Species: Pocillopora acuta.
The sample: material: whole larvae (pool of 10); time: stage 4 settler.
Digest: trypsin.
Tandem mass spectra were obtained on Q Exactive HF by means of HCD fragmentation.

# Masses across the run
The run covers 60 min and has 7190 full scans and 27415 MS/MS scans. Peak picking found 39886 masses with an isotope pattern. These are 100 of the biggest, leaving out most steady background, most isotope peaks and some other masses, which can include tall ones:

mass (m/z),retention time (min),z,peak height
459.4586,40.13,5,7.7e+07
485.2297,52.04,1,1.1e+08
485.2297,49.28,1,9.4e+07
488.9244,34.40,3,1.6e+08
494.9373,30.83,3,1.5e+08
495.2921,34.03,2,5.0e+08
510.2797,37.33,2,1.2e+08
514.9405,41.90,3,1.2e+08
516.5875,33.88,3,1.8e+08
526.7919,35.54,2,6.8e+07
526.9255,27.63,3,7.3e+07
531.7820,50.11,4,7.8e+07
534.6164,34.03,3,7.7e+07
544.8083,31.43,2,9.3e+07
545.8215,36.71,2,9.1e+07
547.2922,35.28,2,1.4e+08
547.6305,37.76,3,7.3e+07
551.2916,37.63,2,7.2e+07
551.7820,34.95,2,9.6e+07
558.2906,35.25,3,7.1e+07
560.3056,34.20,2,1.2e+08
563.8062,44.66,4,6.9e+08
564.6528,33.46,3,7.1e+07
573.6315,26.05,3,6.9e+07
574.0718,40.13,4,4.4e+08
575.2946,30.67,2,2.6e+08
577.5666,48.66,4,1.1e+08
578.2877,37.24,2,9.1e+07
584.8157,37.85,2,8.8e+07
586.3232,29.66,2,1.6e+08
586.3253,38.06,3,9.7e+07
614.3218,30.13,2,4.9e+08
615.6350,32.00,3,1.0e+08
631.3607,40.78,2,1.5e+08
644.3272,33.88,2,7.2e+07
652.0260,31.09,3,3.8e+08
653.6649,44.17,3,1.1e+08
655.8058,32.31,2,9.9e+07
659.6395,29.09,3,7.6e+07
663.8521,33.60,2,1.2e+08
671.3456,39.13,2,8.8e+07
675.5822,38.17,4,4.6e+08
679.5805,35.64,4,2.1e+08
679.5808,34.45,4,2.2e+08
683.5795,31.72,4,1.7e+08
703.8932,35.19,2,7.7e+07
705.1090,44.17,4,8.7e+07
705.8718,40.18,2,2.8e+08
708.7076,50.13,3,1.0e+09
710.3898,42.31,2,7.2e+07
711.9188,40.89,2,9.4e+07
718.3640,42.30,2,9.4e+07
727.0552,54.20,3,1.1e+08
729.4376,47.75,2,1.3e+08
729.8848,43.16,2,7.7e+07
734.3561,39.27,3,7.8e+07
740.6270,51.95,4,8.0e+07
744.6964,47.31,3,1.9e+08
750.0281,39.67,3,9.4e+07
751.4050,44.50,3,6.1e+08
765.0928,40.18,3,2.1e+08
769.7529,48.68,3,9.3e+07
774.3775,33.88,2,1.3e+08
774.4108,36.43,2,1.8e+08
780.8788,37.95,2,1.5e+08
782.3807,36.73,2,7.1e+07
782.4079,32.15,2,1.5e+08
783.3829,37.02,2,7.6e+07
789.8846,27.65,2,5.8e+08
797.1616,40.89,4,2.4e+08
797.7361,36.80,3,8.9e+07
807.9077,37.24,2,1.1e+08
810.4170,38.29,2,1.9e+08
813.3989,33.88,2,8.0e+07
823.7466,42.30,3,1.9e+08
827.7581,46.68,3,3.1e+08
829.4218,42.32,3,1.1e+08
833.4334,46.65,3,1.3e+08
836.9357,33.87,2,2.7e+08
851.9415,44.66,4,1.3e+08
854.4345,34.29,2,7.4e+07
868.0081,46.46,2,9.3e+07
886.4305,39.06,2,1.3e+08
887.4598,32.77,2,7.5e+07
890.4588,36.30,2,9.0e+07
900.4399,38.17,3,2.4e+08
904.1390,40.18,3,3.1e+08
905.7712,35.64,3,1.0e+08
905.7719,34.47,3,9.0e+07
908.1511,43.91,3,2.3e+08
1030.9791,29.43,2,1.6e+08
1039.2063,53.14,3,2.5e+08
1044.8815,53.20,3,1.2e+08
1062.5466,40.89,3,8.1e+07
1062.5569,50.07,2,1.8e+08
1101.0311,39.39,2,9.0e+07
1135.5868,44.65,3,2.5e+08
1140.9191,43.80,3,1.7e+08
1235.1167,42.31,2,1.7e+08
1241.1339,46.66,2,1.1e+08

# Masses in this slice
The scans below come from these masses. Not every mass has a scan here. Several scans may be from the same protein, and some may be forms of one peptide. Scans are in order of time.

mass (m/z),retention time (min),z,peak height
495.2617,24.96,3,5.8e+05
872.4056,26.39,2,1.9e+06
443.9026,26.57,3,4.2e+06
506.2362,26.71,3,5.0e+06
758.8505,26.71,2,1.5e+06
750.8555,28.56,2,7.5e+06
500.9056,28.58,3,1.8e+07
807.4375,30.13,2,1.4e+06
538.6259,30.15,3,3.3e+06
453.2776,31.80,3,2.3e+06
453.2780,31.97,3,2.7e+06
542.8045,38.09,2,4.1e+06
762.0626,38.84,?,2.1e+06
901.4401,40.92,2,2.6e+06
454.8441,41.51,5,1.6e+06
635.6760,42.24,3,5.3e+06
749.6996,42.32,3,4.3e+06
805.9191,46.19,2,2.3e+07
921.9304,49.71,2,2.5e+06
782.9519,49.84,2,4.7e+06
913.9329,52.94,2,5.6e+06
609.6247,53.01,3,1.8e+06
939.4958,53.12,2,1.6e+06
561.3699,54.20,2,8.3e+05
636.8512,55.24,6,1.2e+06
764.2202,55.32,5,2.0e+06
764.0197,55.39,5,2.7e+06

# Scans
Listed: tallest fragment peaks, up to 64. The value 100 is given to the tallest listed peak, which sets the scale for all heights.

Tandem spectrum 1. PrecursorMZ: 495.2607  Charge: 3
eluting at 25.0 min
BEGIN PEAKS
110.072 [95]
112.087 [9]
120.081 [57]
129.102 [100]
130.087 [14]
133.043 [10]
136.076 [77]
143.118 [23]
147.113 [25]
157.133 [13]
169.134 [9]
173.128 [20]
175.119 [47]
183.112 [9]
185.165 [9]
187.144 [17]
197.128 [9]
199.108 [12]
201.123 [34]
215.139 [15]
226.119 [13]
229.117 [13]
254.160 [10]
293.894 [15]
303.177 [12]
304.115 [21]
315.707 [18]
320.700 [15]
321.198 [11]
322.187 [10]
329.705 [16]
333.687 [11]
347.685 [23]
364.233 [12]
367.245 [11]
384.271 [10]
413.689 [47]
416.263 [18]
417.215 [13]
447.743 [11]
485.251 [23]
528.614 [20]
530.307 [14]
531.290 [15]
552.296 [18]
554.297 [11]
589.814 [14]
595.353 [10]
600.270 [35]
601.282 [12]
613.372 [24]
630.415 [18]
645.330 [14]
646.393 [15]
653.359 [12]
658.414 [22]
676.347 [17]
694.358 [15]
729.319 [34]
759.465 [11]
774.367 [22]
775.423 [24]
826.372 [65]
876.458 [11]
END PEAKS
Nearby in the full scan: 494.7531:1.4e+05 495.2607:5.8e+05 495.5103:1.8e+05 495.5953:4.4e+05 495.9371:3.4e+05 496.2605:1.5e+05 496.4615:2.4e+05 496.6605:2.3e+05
Interpreted peaks: y1 = 175.119, y2 = 322.187, y3 = 485.251, y5 = 729.319, y6 = 826.372, y6 2+ = 413.689, b2 = 254.160, b3 = 367.245, b5 2+ = 329.705, b5-H2O 2+ = 320.700, Imm-R-NH3 = 112.087, Imm-F = 120.081, Imm-Y = 136.076
Peptide: RPLKYPEDYFR
Confidence: 0.98
Close rivals: none in contention
Source protein: WASH complex subunit strumpellin (pdam_00013270, A0A3M6UIJ5, Pocillopora damicornis)

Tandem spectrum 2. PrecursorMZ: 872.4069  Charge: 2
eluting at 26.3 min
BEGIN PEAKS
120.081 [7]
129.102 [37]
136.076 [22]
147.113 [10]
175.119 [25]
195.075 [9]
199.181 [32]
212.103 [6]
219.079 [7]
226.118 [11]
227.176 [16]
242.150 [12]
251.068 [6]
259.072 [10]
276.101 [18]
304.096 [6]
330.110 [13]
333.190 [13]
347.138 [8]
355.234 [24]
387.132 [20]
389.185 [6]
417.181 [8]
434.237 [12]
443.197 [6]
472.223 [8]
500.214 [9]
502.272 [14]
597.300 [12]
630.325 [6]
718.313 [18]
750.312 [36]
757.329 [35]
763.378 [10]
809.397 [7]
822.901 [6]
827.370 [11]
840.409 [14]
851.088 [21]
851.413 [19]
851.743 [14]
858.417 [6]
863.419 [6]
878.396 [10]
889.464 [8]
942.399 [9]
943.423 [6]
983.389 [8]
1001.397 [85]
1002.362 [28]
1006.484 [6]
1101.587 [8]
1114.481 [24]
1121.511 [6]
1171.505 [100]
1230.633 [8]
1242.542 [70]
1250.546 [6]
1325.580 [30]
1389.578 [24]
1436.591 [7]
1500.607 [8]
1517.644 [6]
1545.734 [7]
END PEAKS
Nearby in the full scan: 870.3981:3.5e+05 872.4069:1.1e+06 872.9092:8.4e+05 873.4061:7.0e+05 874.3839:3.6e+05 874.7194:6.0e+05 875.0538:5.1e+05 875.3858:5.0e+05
Interpreted peaks: y1 = 175.119, y3 = 333.190, y4 = 434.237, y5 = 597.300, y6 = 757.329, y8 = 1001.397, y9 = 1114.481, y10 = 1171.505, y11 = 1242.542, y12 = 1389.578, y13 = 1517.644, b2 = 227.176, b3 = 355.234, b4 = 502.272, b6 = 630.325, y8-H2O = 983.389, y12-CH4SO = 1325.580, y13-NH3 = 1500.607, y13-H2O 2+ = 750.312, a2 = 199.181, precursor-CH4SO 2+ = 840.409, internal M[+15.9949]A = 219.079, internal LQ = 242.150, internal QM[+15.9949] = 276.101, internal QM[+15.9949]A = 347.138, internal LQM[+15.9949] = 389.185, Imm-Y = 136.076
Peptide: LLQM[+15.9949]AGIEDC[+57.0215]YTSAR
Confidence: 0.99
Close rivals: none in contention
Source protein: Small ribosomal subunit protein uS5 (pdam_00021718, A0A3M6TJ54, Pocillopora damicornis)

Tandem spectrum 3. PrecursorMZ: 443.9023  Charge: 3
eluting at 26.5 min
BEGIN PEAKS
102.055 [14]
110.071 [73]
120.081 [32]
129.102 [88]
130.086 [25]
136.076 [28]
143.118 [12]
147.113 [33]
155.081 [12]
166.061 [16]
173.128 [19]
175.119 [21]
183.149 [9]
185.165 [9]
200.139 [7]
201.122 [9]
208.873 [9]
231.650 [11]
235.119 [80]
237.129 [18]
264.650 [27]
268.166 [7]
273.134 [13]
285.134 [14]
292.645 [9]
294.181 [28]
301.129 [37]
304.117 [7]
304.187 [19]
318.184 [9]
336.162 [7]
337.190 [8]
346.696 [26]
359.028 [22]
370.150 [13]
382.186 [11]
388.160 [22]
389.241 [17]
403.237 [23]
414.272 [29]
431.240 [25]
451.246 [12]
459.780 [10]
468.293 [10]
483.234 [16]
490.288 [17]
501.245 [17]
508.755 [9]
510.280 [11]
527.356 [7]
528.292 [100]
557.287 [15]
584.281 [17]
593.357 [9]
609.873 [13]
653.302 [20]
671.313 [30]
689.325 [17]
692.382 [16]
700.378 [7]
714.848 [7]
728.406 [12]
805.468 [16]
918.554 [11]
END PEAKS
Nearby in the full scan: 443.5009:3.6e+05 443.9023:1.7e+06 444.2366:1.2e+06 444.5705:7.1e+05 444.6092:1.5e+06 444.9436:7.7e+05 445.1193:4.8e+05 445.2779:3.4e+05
Interpreted peaks: y1 = 147.113, y2 = 294.181, y3 = 431.240, y4 = 528.292, y4 2+ = 264.650, y6 = 728.406, b2 = 301.129, b3 = 388.160, b4 = 501.245, b6 = 689.325, y1-H2O = 129.102, y1-NH3 = 130.086, y4-H2O = 510.280, b3-H2O = 370.150, b4-H2O = 483.234, b5-H2O = 584.281, b5-H2O 2+ = 292.645, b6-H2O = 671.313, b6-H2O 2+ = 336.162, a2 = 273.134, internal SI-CO = 173.128, internal SI = 201.122, internal PH = 235.119, internal HF = 285.134, internal PHF = 382.186, Imm-H = 110.071, Imm-F = 120.081, Imm-Y = 136.076
Peptide: HYSITSIPHFK
Confidence: 0.99
Close rivals: none in contention
Source protein: Thioredoxin domain-containing protein (pdam_00006148, A0A3M6TDS3, Pocillopora damicornis)
Probably mixed in: ILRDHGIIPGIK, charge 3, m/z 444.61; its peaks: y4 = 414.272, y5 = 527.356, b6 = 692.382, b7 = 805.468, b8 = 918.554

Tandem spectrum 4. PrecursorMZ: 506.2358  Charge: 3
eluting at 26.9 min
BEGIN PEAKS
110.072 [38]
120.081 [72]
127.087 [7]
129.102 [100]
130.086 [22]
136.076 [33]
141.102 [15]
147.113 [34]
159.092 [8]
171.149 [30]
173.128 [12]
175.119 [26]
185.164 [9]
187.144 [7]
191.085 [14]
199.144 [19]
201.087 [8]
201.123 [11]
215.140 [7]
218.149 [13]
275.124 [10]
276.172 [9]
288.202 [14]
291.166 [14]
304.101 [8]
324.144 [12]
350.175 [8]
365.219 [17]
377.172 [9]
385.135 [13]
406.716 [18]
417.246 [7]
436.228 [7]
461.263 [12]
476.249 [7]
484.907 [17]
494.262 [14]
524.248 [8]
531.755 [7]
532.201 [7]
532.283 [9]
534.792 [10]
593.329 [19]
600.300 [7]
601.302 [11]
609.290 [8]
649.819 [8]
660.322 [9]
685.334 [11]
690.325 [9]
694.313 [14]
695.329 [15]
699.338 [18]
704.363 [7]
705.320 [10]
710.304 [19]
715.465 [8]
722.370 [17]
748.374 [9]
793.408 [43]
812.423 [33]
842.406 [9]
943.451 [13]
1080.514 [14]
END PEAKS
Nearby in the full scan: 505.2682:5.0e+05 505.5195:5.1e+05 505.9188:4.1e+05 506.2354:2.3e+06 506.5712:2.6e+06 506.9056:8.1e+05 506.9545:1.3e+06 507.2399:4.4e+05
Interpreted peaks: y1 = 147.113, y2 = 218.149, y3 = 365.219, y4 = 494.262, y5 = 593.329, y6 = 722.370, y7 = 793.408, y9 2+ = 534.792, y11 2+ = 649.819, y12 2+ = 685.334, y1-H2O = 129.102, y1-NH3 = 130.086, y2-NH3 = 201.123, y4-H2O = 476.249, y6-H2O = 704.363, b4-CH4SO = 385.135, b5-CH4SO = 532.201, a2 = 191.085, precursor-CH4SO 3+ = 484.907, Imm-F = 120.081
Peptide: M[+15.9949]ADDFKAEVEFAK
Confidence: 0.99
Close rivals: none in contention
Source protein: Thioredoxin domain-containing protein (pdam_00006148, A0A3M6TDS3, Pocillopora damicornis)

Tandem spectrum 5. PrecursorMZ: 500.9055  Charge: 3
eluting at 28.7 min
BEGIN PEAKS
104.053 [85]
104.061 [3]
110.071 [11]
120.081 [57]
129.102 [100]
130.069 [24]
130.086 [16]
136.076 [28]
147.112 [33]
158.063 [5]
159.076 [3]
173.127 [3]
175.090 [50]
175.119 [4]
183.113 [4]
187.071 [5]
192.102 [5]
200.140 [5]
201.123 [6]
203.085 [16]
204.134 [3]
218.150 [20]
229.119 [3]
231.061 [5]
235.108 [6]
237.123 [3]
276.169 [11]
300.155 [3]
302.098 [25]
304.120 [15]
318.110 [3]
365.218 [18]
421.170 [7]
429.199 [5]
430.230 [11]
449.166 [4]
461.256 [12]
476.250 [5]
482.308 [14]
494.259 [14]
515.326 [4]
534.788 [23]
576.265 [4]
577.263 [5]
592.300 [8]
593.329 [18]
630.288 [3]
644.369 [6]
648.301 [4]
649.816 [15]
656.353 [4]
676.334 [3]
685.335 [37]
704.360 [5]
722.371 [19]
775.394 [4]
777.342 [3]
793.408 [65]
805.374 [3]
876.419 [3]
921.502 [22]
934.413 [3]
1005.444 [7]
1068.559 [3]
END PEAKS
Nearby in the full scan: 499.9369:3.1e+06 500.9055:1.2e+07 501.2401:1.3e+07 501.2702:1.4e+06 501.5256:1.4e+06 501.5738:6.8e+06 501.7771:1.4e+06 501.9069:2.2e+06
Relative to scan 4, the neutral mass is about 15.99 Da lighter. The peaks in common include scan 4's y3, y4, y5, y6, y7, y9 2+, y11 2+ and y12 2+.
Interpreted peaks: y1 = 147.112, y2 = 218.150, y3 = 365.218, y3 2+ = 183.113, y4 = 494.259, y5 = 593.329, y6 = 722.371, y7 = 793.408, y8 = 921.502, y8 2+ = 461.256, y9 2+ = 534.788, y10 2+ = 592.300, y11 2+ = 649.816, y12 2+ = 685.335, b2 = 203.085, b3 = 318.110, y1-H2O = 129.102, y1-NH3 = 130.086, y2-H2O = 200.140, y2-NH3 = 201.123, y4-H2O = 476.250, y6-H2O = 704.360, y7-H2O = 775.394, y12-H2O 2+ = 676.334, a2 = 175.090, internal AD-CO = 159.076, internal AD = 187.071, internal EV = 229.119, internal DD = 231.061, internal FK = 276.169, internal AEV = 300.155, internal ADD = 302.098, internal AEVE = 429.199, internal ADDF = 449.166, Imm-M = 104.053, Imm-F = 120.081
Peptide: MADDFKAEVEFAK
Confidence: 0.99
Close rivals: none in contention
Source protein: Thioredoxin domain-containing protein (pdam_00006148, A0A3M6TDS3, Pocillopora damicornis)

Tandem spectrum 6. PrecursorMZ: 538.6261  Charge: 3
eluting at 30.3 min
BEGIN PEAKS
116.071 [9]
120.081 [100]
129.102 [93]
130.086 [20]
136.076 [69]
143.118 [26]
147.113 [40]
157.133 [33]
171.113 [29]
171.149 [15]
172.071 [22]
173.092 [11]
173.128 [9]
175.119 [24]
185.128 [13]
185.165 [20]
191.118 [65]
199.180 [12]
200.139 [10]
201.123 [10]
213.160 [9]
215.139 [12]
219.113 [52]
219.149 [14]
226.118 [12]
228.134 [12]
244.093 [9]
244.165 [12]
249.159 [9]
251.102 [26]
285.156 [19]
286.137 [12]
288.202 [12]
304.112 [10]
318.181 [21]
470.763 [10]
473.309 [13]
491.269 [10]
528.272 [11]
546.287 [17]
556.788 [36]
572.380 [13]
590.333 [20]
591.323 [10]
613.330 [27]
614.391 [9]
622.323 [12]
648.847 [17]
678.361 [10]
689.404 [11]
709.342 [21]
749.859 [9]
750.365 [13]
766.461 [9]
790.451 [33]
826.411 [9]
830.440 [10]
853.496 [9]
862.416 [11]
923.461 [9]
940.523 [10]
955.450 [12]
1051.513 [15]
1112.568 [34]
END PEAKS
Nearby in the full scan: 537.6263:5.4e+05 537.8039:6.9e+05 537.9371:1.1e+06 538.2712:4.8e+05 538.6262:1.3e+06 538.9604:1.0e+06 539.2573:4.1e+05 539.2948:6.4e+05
Interpreted peaks: y1 = 147.113, y5 = 473.309, y6 = 572.380, y8 = 766.461, y9 = 853.496, y10 = 940.523, y10 2+ = 470.763, y11 2+ = 528.272, y12 = 1112.568, y12 2+ = 556.788, y13 2+ = 613.330, y14 2+ = 648.847, b2 = 219.113, b3 = 318.181, y1-H2O = 129.102, y1-NH3 = 130.086, a2 = 191.118, internal GLG = 228.134, internal IGD = 286.137, Imm-F = 120.081
Peptide: AFVAIGDSSGHVGLGVK
Confidence: 0.99
Close rivals: none in contention
Source protein: Small ribosomal subunit protein uS5 (pdam_00021718, A0A3M6TJ54, Pocillopora damicornis)

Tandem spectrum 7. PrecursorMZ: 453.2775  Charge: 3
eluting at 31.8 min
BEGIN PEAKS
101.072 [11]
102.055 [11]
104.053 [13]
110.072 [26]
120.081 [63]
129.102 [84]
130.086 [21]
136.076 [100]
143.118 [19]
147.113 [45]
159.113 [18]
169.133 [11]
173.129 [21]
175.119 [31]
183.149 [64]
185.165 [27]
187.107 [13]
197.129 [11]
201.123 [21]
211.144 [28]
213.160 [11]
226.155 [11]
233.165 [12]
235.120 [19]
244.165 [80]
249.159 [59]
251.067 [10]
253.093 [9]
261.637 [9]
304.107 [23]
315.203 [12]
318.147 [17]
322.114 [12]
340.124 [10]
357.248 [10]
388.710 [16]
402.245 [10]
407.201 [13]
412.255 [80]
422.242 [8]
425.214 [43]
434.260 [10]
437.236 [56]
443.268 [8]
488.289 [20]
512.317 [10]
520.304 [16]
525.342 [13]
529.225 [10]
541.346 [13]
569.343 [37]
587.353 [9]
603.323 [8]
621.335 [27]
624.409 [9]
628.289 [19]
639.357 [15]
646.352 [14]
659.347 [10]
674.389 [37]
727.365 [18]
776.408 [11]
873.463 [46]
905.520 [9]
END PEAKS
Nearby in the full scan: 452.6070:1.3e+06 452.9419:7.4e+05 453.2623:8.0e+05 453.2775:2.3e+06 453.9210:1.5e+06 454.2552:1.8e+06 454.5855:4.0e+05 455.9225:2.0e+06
Interpreted peaks: y1 = 147.113, y3 = 315.203, y4 = 412.255, y5 = 525.342, y6 = 624.409, b4 = 425.214, b5 2+ = 261.637, b6 = 621.335, y1-H2O = 129.102, y1-NH3 = 130.086, y2-NH3 = 201.123, b4-H2O = 407.201, b6-H2O = 603.323, Imm-H = 110.072
Peptide: HSSIPVIVIPPAK
Confidence: 0.98
Close rivals: none in contention
Source protein: UspA domain-containing protein (pdam_00022201, A0A3M6UPG2, Pocillopora damicornis)
Probably mixed in: KVAGGVGISVMLPK, charge 3, m/z 452.61; its peaks: y2 = 244.165, y3 = 357.248, y4 = 488.289, b6 = 512.317, b7 = 569.343, y6 = 674.389

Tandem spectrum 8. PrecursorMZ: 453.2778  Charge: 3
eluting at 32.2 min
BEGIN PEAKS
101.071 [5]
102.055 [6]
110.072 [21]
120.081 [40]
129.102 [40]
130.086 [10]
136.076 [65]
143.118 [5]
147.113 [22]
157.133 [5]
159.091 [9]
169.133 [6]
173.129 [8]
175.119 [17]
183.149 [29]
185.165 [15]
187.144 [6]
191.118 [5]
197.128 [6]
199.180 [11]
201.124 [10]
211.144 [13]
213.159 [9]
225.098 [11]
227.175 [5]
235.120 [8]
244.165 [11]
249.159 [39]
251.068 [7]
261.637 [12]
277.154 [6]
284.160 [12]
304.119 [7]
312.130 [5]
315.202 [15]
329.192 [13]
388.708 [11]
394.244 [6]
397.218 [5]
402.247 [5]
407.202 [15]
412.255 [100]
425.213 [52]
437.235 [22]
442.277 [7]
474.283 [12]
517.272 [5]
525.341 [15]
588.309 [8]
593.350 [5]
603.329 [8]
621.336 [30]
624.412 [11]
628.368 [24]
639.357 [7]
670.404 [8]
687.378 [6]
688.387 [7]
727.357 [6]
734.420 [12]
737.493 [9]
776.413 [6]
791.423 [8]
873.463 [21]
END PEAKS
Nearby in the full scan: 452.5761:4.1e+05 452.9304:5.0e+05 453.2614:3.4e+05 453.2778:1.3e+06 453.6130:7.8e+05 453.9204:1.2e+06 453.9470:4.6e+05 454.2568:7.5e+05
The same precursor as scan 7 and at about the same time. Shared peaks include scan 7's b4, b5 2+, b6, y1, y3, y4, y5 and y6.
Interpreted peaks: y1 = 147.113, y3 = 315.202, y4 = 412.255, y5 = 525.341, y6 = 624.412, y7 = 737.493, b2 = 225.098, b3 = 312.130, b4 = 425.213, b5 2+ = 261.637, b6 = 621.336, b7 = 734.420, y1-H2O = 129.102, y1-NH3 = 130.086, y2-NH3 = 201.124, y4-H2O = 394.244, b4-H2O = 407.202, b6-H2O = 603.329, a4 = 397.218, Imm-H = 110.072
Peptide: HSSIPVIVIPPAK
Confidence: 0.99
Close rivals: none in contention
Source protein: UspA domain-containing protein (pdam_00022201, A0A3M6UPG2, Pocillopora damicornis)

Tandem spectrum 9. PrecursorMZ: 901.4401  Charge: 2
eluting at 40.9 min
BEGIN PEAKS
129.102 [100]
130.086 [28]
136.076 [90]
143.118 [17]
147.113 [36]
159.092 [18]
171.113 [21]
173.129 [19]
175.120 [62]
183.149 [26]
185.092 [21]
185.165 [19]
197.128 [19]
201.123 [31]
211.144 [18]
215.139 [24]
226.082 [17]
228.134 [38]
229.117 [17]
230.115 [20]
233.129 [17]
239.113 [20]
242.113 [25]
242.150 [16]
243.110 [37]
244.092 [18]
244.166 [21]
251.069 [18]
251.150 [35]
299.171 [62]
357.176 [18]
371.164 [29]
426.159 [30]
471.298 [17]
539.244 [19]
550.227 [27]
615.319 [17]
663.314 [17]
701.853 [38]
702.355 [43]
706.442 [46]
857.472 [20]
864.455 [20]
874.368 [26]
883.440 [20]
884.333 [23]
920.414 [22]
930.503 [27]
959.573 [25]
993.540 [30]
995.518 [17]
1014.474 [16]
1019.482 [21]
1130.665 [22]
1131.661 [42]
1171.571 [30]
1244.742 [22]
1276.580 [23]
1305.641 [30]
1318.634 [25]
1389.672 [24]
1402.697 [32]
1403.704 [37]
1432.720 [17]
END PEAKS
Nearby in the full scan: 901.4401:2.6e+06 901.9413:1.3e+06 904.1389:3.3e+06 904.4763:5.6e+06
Interpreted peaks: y1 = 147.113, y5 = 615.319, y10 = 1171.571, y11 = 1318.634, b2 = 243.110, b3 = 371.164, y1-H2O = 129.102, y1-NH3 = 130.086, b2-NH3 = 226.082
Peptide: NQQLFGEQLEFSFSK
Confidence: 0.90
Close rivals: none in contention
Source protein: RRM domain-containing protein (pdam_00003774, A0A3M6UEF3, Pocillopora damicornis)

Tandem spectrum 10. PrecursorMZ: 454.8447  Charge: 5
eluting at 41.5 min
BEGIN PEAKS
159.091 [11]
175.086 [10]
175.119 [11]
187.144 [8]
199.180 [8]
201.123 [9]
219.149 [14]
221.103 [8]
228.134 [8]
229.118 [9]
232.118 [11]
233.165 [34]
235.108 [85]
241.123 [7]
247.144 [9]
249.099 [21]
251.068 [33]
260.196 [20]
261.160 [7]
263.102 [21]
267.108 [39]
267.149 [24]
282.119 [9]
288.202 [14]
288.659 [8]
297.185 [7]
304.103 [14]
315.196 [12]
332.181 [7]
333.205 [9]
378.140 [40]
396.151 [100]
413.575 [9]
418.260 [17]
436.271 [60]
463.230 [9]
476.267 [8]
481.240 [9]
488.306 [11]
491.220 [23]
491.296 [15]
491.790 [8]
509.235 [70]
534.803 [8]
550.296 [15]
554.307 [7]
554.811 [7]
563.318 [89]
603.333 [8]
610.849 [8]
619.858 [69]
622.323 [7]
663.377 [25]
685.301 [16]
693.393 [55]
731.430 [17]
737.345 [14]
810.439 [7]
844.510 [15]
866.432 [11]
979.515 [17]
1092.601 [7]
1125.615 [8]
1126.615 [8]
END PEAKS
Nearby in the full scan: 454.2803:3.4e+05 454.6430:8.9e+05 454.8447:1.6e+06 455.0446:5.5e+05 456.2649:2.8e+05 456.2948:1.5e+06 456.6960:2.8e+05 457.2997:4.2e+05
Interpreted peaks: y2 = 260.196, y4 = 488.306, y5 = 603.333, y6 = 731.430, y7 = 844.510, y8 2+ = 491.296, y9 2+ = 534.803, y10 = 1125.615, y10 2+ = 563.318, y11 2+ = 619.858, y11 3+ = 413.575, y12 2+ = 693.393, b2 = 267.108, b3 = 396.151, b4 = 509.235, b5 = 622.323, b6 = 737.345, y10-H2O 2+ = 554.307, y11-H2O 2+ = 610.849, b2-H2O = 249.099, b3-H2O = 378.140, b4-H2O = 491.220, a4 = 481.240, internal ID-CO = 201.123, internal ID = 229.118, internal FL-CO = 233.165, internal DF-CO = 235.108, internal FL = 261.160, internal DF = 263.102, internal GSH = 282.119, y10-H2O 2+ iso1 = 554.811, y10 iso1 = 1126.615
Peptide: EHEIIDFFLGSHLKDEVLK at M+1
Confidence: 0.99
Close rivals: none in contention
Source protein: Small ribosomal subunit protein uS5 (pdam_00021718, A0A3M6TJ54, Pocillopora damicornis)

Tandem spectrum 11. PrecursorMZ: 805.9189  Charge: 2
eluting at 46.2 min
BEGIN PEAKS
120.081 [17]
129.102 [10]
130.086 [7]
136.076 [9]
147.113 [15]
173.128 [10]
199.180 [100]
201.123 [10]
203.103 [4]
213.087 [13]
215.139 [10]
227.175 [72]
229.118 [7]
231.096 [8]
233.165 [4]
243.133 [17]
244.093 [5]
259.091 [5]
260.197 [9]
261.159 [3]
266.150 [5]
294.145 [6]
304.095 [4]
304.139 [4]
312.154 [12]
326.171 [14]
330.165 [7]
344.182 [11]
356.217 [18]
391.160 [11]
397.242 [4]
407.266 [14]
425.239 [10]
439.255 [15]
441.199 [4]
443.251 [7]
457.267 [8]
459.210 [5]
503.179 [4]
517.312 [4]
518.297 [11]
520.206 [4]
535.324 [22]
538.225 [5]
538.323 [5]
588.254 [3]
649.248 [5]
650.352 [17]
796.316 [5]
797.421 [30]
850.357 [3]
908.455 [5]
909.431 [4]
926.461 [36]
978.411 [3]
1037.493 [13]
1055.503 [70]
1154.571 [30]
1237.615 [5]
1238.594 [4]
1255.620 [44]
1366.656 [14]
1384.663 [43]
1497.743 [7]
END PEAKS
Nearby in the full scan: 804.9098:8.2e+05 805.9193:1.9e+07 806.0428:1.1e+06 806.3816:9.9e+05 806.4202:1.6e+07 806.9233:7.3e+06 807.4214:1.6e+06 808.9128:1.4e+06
Interpreted peaks: y1 = 147.113, y2 = 260.197, y3 = 407.266, y4 = 535.324, y5 = 650.352, y6 = 797.421, y7 = 926.461, y8 = 1055.503, y9 = 1154.571, y10 = 1255.620, y11 = 1384.663, y12 = 1497.743, b2 = 227.175, b3 = 356.217, b4 = 457.267, y1-H2O = 129.102, y1-NH3 = 130.086, y4-H2O = 517.312, y4-NH3 = 518.297, y7-H2O = 908.455, y7-NH3 = 909.431, y8-H2O = 1037.493, y10-H2O = 1237.615, y10-NH3 = 1238.594, y11-H2O = 1366.656, b4-H2O = 439.255, b5-H2O = 538.323, a2 = 199.180, internal TV-CO = 173.128, internal TV = 201.123, internal ET-CO = 203.103, internal ET-H2O = 213.087, internal LE-CO = 215.139, internal VE = 229.118, internal ET = 231.096, internal FL-CO = 233.165, internal LE = 243.133, internal DQ = 244.093, internal EE = 259.091, internal FL = 261.159, internal ETV-H2O = 312.154, internal LET-H2O = 326.171, internal ETV = 330.165, internal LET = 344.182, internal FDQ = 391.160, internal LETV = 443.251, internal ETVE = 459.210, internal EFDQ = 520.206, internal FDQF = 538.225, Imm-F = 120.081
Peptide: ILETVEEFDQFLK
Confidence: 0.99
Close rivals: none in contention
Source protein: Thioredoxin domain-containing protein (pdam_00006148, A0A3M6TDS3, Pocillopora damicornis)

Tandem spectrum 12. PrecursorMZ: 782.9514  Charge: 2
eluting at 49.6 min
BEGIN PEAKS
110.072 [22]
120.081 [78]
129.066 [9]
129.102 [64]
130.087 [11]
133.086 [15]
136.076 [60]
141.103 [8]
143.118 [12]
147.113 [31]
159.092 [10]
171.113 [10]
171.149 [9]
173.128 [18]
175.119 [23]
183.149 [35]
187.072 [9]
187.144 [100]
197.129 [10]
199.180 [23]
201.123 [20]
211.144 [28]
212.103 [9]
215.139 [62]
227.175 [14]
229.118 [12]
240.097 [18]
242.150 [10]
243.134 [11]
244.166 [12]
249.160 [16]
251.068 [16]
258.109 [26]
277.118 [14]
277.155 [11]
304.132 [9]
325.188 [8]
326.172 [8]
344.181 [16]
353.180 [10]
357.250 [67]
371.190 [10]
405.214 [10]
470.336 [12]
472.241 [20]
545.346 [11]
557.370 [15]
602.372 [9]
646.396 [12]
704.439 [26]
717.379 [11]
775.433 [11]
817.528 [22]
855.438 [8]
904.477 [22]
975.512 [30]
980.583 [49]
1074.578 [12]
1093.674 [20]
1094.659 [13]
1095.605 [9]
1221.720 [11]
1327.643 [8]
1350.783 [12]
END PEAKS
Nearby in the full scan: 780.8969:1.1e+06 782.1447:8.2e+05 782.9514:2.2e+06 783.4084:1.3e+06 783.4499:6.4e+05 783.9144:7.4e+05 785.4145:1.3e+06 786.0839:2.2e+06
Interpreted peaks: y1 = 147.113, y3 = 357.250, y4 = 470.336, y5 = 557.370, y6 = 704.439, y7 = 817.528, y8 = 980.583, y9 = 1093.674, y10 = 1221.720, y11 = 1350.783, b2 = 215.139, b3 = 344.181, b4 = 472.241, y1-H2O = 129.102, y1-NH3 = 130.087, y10-H2O 2+ = 602.372, b2-H2O = 197.129, b3-H2O = 326.172, a2 = 187.144, internal SL-CO = 173.128, internal LP-CO = 183.149, internal SL = 201.123, internal LP = 211.144, internal EQ-H2O = 240.097, internal QI = 242.150, internal LE = 243.134, internal IY-CO = 249.160, internal EQ = 258.109, internal IY = 277.155, internal QIY = 405.214, Imm-F = 120.081, Imm-Y = 136.076
Peptide: TLEQIYLFSLPIK
Confidence: 0.99
Close rivals: none in contention
Source protein: Small ribosomal subunit protein uS5 (pdam_00021718, A0A3M6TJ54, Pocillopora damicornis)

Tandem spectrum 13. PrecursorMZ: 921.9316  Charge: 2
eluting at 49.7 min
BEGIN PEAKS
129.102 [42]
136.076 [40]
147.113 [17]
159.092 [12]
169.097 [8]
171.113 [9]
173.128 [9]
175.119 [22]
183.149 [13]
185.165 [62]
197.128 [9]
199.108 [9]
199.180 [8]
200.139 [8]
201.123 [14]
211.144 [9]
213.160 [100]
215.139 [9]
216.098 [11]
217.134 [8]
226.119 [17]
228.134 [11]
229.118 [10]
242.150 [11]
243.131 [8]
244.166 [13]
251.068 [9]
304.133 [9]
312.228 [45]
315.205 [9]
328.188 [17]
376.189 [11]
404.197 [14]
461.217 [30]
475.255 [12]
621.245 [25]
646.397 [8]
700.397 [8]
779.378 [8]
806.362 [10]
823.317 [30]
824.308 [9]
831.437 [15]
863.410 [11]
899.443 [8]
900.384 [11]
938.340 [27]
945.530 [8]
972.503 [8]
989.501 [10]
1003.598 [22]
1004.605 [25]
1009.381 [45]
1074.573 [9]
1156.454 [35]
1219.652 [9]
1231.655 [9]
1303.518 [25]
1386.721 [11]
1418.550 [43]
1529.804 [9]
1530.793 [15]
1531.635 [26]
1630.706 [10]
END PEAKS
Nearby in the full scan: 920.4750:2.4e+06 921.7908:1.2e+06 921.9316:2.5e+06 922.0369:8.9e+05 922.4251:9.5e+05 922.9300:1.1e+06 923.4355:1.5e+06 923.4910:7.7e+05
Interpreted peaks: y1 = 147.113, y3 = 404.197, y4 = 461.217, y5 = 621.245, y6 = 823.317, y7 = 938.340, y8 = 1009.381, y9 = 1156.454, y10 = 1303.518, y11 = 1418.550, y12 = 1531.635, y13 = 1630.706, b2 = 213.160, b3 = 312.228, y1-H2O = 129.102, a2 = 185.165, internal ID-CO = 201.123, internal ID = 229.118, internal VID = 328.188, internal IDF = 376.189, internal VIDF = 475.255, Imm-W = 159.092
Peptide: LVVIDFFADW[+15.9949]C[+57.0215]GPC[+57.0215]K
Confidence: 0.90
Close rivals: none in contention
Source protein: Thioredoxin domain-containing protein (pdam_00006148, A0A3M6TDS3, Pocillopora damicornis)

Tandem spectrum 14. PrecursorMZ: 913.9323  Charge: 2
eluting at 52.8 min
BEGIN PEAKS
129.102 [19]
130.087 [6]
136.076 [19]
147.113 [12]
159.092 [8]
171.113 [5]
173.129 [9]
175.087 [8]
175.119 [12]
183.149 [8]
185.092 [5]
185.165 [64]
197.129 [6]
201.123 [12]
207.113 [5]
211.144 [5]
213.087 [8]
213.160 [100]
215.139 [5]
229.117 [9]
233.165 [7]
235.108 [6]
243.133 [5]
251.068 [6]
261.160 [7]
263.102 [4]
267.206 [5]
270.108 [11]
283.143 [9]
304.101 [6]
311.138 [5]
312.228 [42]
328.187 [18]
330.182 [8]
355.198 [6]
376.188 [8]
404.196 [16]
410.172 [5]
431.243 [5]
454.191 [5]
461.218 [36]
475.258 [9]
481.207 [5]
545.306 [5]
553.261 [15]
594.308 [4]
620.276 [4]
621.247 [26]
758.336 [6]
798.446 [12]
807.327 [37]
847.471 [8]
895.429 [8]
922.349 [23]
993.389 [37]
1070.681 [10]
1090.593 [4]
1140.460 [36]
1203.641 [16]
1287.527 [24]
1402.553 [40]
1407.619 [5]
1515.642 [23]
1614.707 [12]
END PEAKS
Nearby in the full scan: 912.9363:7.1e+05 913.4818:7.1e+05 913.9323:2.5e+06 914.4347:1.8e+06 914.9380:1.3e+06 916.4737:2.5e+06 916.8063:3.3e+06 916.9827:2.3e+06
Relative to scan 13, this peptide measures about 16.00 Da lighter. Recurring here: that scan's b2, b3, y1, y3, y4 and y5. Shifted by that mass: scan 13's y6 to 807.327, y7 to 922.349, y8 to 993.389, y9 to 1140.460, y10 to 1287.527.
Interpreted peaks: y1 = 147.113, y3 = 404.196, y4 = 461.218, y5 = 621.247, y6 = 807.327, y7 = 922.349, y8 = 993.389, y9 = 1140.460, y10 = 1287.527, y11 = 1402.553, y12 = 1515.642, y13 = 1614.707, b2 = 213.160, b3 = 312.228, y1-H2O = 129.102, y1-NH3 = 130.087, a2 = 185.165, internal ID-CO = 201.123, internal ID = 229.117, internal DF-CO = 235.108, internal DF = 263.102, internal VID = 328.187, internal IDF = 376.188, internal DFF = 410.172, internal VIDF = 475.258, internal DFFA = 481.207, Imm-W = 159.092
Peptide: LVVIDFFADWC[+57.0215]GPC[+57.0215]K
Confidence: 0.99
Close rivals: none in contention
Source protein: Thioredoxin domain-containing protein (pdam_00006148, A0A3M6TDS3, Pocillopora damicornis)

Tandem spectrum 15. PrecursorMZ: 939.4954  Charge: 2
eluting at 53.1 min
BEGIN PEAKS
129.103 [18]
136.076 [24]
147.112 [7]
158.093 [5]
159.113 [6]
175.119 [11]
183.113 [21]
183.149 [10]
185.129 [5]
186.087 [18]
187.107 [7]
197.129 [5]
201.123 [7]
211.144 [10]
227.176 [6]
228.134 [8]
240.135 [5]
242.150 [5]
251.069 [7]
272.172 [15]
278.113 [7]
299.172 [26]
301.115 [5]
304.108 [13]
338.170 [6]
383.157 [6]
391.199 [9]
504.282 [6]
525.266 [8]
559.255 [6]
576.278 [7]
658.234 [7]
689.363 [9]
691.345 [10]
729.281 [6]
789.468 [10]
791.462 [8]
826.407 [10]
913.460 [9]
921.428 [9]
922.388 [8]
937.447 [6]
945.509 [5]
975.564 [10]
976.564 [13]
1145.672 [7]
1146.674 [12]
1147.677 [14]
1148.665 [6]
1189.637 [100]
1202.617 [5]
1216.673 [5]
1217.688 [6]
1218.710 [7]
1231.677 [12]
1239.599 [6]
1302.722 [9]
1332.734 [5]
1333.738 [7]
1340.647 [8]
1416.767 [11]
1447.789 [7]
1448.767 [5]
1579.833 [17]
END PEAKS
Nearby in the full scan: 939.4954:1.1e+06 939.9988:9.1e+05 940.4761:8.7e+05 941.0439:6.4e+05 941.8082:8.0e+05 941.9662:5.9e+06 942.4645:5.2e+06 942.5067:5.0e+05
Interpreted peaks: y1 = 175.119, y2 = 272.172, y8 = 945.509, y10 = 1189.637, y11 = 1302.722, y12 = 1416.767, y13 = 1579.833, b2 = 186.087, b3 = 299.172, b5 = 576.278, b6 = 689.363, b5-NH3 = 559.255, a2 = 158.093, internal IYN = 391.199, internal IYNI = 504.282, Imm-Y = 136.076
Peptide: NAIYNIPFFLENLGPR
Confidence: 0.99
Close rivals: none in contention
Source protein: Uncharacterized protein (PMEA_00018461, A0AAU9X6C7, Pocillopora meandrina)

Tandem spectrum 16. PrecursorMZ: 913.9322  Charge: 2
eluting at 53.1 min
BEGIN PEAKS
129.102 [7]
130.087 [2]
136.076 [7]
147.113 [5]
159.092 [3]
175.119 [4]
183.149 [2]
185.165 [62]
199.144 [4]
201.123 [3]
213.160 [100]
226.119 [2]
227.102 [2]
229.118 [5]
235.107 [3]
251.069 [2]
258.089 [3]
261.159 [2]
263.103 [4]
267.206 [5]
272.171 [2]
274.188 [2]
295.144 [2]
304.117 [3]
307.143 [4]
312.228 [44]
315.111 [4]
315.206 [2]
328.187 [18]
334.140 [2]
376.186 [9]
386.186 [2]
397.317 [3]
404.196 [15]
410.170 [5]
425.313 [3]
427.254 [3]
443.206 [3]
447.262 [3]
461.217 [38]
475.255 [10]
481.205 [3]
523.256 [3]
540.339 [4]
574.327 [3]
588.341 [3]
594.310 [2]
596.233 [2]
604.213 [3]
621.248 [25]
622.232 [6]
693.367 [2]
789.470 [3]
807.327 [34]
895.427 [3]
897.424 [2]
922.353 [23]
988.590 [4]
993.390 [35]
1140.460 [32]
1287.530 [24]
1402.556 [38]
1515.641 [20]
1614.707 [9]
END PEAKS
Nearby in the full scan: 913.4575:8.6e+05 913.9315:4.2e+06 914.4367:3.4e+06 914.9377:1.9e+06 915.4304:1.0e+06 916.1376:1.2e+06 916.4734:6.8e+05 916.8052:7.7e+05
The same precursor as scan 14 and at about the same time. Shared peaks include scan 14's y6, y7, y8, y9, y10, y11, y12 and y13.
Interpreted peaks: y1 = 147.113, y2 = 307.143, y3 = 404.196, y4 = 461.217, y5 = 621.248, y6 = 807.327, y7 = 922.353, y8 = 993.390, y9 = 1140.460, y10 = 1287.530, y11 = 1402.556, y12 = 1515.641, y13 = 1614.707, b2 = 213.160, b3 = 312.228, b4 = 425.313, b5 = 540.339, y1-H2O = 129.102, y1-NH3 = 130.087, y3-H2O = 386.186, y4-H2O = 443.206, a2 = 185.165, a4 = 397.317, internal VV = 199.144, internal ID-CO = 201.123, internal ID = 229.118, internal DF-CO = 235.107, internal PC[+57.0215] = 258.089, internal DF = 263.103, internal FF = 295.144, internal C[+57.0215]GP = 315.111, internal VID = 328.187, internal FAD = 334.140, internal IDF = 376.186, internal DFF = 410.170, internal VVID = 427.254, internal VIDF = 475.255, internal DFFA = 481.205, internal IDFF = 523.256, Imm-W = 159.092
Peptide: LVVIDFFADWC[+57.0215]GPC[+57.0215]K
Confidence: 0.99
Close rivals: none in contention
Source protein: Thioredoxin domain-containing protein (pdam_00006148, A0A3M6TDS3, Pocillopora damicornis)

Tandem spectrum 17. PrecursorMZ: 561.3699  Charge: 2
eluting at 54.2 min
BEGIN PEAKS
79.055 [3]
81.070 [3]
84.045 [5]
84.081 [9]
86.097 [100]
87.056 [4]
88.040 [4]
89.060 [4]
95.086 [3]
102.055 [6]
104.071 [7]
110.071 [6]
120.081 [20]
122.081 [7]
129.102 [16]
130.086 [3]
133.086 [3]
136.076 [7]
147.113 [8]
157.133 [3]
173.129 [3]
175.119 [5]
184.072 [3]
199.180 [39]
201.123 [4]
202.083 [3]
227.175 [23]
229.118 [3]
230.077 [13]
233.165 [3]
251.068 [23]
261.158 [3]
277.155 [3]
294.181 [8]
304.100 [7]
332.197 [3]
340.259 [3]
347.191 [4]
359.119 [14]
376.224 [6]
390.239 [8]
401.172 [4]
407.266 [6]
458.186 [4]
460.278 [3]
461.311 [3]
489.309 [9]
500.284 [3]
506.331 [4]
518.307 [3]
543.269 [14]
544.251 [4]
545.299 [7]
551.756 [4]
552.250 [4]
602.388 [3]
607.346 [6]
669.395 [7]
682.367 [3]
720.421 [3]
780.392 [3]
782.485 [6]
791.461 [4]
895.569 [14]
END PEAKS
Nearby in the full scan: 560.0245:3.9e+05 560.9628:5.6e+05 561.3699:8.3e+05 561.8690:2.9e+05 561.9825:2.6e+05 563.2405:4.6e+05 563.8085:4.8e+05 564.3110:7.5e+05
Interpreted peaks: y1 = 147.113, y2 = 294.181, y3 = 407.266, y4 = 506.331, y5 = 669.395, y6 = 782.485, y7 = 895.569, b2 = 227.175, b3 = 340.259, y1-H2O = 129.102, y1-NH3 = 130.086, y2-NH3 = 277.155, y3-NH3 = 390.239, y4-NH3 = 489.309, a2 = 199.180, internal IF-CO = 233.165, internal IF = 261.158, internal LYV = 376.224, Imm-K-NH3 = 84.081, Imm-L/I = 86.097, Imm-F = 120.081, Imm-Y = 136.076
Peptide: IILLYVIFK
Confidence: 0.99
Close rivals: none in contention
Source protein: Syntaxin-binding protein 1 (pdam_00022114, A0A3M6U032, Pocillopora damicornis)

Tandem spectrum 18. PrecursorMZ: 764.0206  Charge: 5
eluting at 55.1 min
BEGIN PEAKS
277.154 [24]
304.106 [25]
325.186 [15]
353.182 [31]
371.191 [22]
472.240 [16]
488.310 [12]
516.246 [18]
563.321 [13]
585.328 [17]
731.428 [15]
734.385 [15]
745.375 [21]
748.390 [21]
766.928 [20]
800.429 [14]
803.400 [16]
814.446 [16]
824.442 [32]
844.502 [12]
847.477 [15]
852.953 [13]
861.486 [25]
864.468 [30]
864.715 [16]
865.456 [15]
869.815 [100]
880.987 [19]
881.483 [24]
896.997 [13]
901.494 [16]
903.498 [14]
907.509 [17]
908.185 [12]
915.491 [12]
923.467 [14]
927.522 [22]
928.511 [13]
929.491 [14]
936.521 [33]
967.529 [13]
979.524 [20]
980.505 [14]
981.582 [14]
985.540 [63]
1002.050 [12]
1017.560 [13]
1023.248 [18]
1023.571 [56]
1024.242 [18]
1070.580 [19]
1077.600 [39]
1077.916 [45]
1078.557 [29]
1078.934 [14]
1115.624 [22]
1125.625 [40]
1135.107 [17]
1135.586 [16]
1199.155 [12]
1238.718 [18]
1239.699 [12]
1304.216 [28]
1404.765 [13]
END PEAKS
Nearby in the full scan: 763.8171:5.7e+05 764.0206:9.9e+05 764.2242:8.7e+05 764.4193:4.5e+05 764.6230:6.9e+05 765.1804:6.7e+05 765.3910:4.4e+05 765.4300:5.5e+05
Interpreted peaks: y4 = 488.310, y6 = 731.428, y7 = 844.502, y8 = 981.582, y10 = 1125.625, y10 2+ = 563.321, y11 = 1238.718, y13 2+ = 766.928, y14 2+ = 824.442, y15 2+ = 880.987, y17 2+ = 1002.050, y18 2+ = 1070.580, y19 2+ = 1135.107, y20 2+ = 1199.155, y22 2+ = 1304.216, y22 3+ = 869.815, y23 3+ = 907.509, y24 3+ = 936.521, y25 3+ = 985.540, y26 3+ = 1023.248, y27 3+ = 1077.600, b4 = 472.240, b5 = 585.328, b6 = 748.390, b7 = 861.486, y16-H2O 2+ = 928.511, b9-NH3 = 1078.557, internal IY = 277.154, internal PIKEHE = 734.385, y15 2+ iso1 = 881.483
Peptide: TLEQIYLFSLPIKEHEIIDFFLGSHLKDEVLK at M+1
Confidence: 0.99
Close rivals: none in contention
Source protein: Small ribosomal subunit protein uS5 (pdam_00021718, A0A3M6TJ54, Pocillopora damicornis)

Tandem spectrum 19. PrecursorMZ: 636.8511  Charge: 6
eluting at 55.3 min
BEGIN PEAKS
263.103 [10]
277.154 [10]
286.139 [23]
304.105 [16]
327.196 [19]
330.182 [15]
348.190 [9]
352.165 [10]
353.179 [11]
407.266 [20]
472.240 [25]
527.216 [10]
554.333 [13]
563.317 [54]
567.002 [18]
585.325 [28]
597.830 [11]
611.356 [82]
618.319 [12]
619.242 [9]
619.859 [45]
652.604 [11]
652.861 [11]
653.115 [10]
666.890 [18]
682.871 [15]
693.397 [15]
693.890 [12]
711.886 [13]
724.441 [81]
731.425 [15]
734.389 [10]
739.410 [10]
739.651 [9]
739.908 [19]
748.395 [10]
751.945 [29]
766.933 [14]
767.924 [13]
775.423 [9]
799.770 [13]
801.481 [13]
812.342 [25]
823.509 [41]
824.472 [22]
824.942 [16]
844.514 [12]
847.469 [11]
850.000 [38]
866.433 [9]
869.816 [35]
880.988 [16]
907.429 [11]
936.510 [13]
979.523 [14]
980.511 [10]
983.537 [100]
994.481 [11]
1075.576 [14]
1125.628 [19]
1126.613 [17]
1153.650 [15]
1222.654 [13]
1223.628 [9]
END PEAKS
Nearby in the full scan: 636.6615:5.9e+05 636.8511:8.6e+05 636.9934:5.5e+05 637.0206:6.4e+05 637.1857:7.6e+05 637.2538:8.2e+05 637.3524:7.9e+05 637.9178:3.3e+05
Interpreted peaks: y6 = 731.425, y7 = 844.514, y10 = 1125.628, y10 2+ = 563.317, y11 2+ = 619.859, y12 2+ = 693.397, y13 2+ = 766.933, y15 2+ = 880.988, y20 3+ = 799.770, y22 3+ = 869.816, y24 3+ = 936.510, b4 = 472.240, b5 = 585.325, b6 = 748.395, y11-NH3 2+ = 611.356, internal LFS-H2O = 330.182, internal LFS = 348.190
Peptide: TLEQIYLFSLPIKEHEIIDFFLGSHLKDEVLK at M+1
Confidence: 0.90
Close rivals: none in contention
Source protein: Small ribosomal subunit protein uS5 (pdam_00021718, A0A3M6TJ54, Pocillopora damicornis)

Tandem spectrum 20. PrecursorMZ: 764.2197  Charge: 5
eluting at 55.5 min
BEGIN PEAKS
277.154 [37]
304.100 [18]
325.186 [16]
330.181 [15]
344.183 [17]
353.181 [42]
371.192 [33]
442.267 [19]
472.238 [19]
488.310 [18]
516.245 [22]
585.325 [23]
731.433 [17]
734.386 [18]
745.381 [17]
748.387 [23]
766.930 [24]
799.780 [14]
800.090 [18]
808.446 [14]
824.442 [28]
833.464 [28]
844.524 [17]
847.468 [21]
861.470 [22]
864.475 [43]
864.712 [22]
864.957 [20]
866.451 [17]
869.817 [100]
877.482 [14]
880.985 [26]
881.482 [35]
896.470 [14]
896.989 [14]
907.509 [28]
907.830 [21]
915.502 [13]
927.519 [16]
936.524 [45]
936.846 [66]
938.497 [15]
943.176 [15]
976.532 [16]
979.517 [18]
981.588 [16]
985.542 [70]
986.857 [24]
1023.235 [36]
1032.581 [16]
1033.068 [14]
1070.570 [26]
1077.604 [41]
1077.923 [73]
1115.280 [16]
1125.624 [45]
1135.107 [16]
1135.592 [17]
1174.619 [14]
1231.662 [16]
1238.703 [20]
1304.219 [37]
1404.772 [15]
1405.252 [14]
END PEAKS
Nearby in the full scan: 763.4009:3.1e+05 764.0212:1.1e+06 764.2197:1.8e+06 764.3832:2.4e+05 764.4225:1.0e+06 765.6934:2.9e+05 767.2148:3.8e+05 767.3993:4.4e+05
Interpreted peaks: y4 = 488.310, y6 = 731.433, y7 = 844.524, y8 = 981.588, y10 = 1125.624, y11 = 1238.703, y13 2+ = 766.930, y14 2+ = 824.442, y15 2+ = 880.985, y18 2+ = 1070.570, y19 2+ = 1135.107, y20 3+ = 799.780, y22 2+ = 1304.219, y22 3+ = 869.817, y23 3+ = 907.509, y24 3+ = 936.524, y25 3+ = 985.542, y26 3+ = 1023.235, y27 3+ = 1077.604, y28 3+ = 1115.280, b3 = 344.183, b4 = 472.238, b5 = 585.325, b6 = 748.387, b7 = 861.470, internal IY = 277.154, internal LEQ-H2O = 353.181, internal LEQ = 371.192, internal PIKEHE = 734.386, y15 2+ iso1 = 881.482
Peptide: TLEQIYLFSLPIKEHEIIDFFLGSHLKDEVLK at M+2
Confidence: 0.99
Close rivals: none in contention
Source protein: Small ribosomal subunit protein uS5 (pdam_00021718, A0A3M6TJ54, Pocillopora damicornis)

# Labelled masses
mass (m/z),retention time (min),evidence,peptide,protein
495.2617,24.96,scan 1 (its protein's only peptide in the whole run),RPLKYPEDYFR,WASH complex subunit strumpellin (A0A3M6UIJ5) (rests on one peptide)
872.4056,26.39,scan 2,LLQM[+15.9949]AGIEDC[+57.0215]YTSAR,Small ribosomal subunit protein uS5 (A0A3M6TJ54)
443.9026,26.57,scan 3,HYSITSIPHFK,Thioredoxin domain-containing protein (A0A3M6TDS3)
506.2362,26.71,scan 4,M[+15.9949]ADDFKAEVEFAK,Thioredoxin domain-containing protein (A0A3M6TDS3)
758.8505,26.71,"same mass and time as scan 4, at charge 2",M[+15.9949]ADDFKAEVEFAK,Thioredoxin domain-containing protein (A0A3M6TDS3)
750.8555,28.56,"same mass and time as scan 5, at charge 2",MADDFKAEVEFAK,Thioredoxin domain-containing protein (A0A3M6TDS3)
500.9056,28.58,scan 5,MADDFKAEVEFAK,Thioredoxin domain-containing protein (A0A3M6TDS3)
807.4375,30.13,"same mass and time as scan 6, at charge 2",AFVAIGDSSGHVGLGVK,Small ribosomal subunit protein uS5 (A0A3M6TJ54)
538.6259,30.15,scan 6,AFVAIGDSSGHVGLGVK,Small ribosomal subunit protein uS5 (A0A3M6TJ54)
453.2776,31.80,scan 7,HSSIPVIVIPPAK,UspA domain-containing protein (A0A3M6UPG2)
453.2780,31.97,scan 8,HSSIPVIVIPPAK,UspA domain-containing protein (A0A3M6UPG2)
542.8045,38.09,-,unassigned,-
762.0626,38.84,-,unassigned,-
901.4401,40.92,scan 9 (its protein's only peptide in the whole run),NQQLFGEQLEFSFSK,RRM domain-containing protein (A0A3M6UEF3) (rests on one peptide)
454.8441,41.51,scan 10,EHEIIDFFLGSHLKDEVLK at M+1,Small ribosomal subunit protein uS5 (A0A3M6TJ54)
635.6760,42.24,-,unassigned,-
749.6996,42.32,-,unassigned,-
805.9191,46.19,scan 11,ILETVEEFDQFLK,Thioredoxin domain-containing protein (A0A3M6TDS3)
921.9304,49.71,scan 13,LVVIDFFADW[+15.9949]C[+57.0215]GPC[+57.0215]K,Thioredoxin domain-containing protein (A0A3M6TDS3)
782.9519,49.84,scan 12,TLEQIYLFSLPIK,Small ribosomal subunit protein uS5 (A0A3M6TJ54)
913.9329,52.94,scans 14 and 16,LVVIDFFADWC[+57.0215]GPC[+57.0215]K,Thioredoxin domain-containing protein (A0A3M6TDS3)
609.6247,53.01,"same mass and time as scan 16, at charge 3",LVVIDFFADWC[+57.0215]GPC[+57.0215]K,Thioredoxin domain-containing protein (A0A3M6TDS3)
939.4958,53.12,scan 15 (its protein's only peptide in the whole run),NAIYNIPFFLENLGPR,Uncharacterized protein (A0AAU9X6C7) (rests on one peptide)
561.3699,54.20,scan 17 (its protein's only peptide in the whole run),IILLYVIFK,Syntaxin-binding protein 1 (A0A3M6U032) (rests on one peptide)
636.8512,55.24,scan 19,TLEQIYLFSLPIKEHEIIDFFLGSHLKDEVLK at M+1,Small ribosomal subunit protein uS5 (A0A3M6TJ54)
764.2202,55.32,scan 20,TLEQIYLFSLPIKEHEIIDFFLGSHLKDEVLK at M+2,Small ribosomal subunit protein uS5 (A0A3M6TJ54)
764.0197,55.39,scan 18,TLEQIYLFSLPIKEHEIIDFFLGSHLKDEVLK at M+1,Small ribosomal subunit protein uS5 (A0A3M6TJ54)

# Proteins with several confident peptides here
- Scans 2, 6, 10, 12, 18, 19 and 20: 5 peptides of Small ribosomal subunit protein uS5 (pdam_00021718, A0A3M6TJ54, Pocillopora damicornis). These scans cover residues 62-93, 111-127 and 198-212 of its 276 residues.
- Scans 3, 4, 5, 11, 13, 14 and 16: 4 peptides of Thioredoxin domain-containing protein (pdam_00006148, A0A3M6TDS3, Pocillopora damicornis). These scans cover residues 3-15, 21-35, 44-56 and 228-238 of its 265 residues.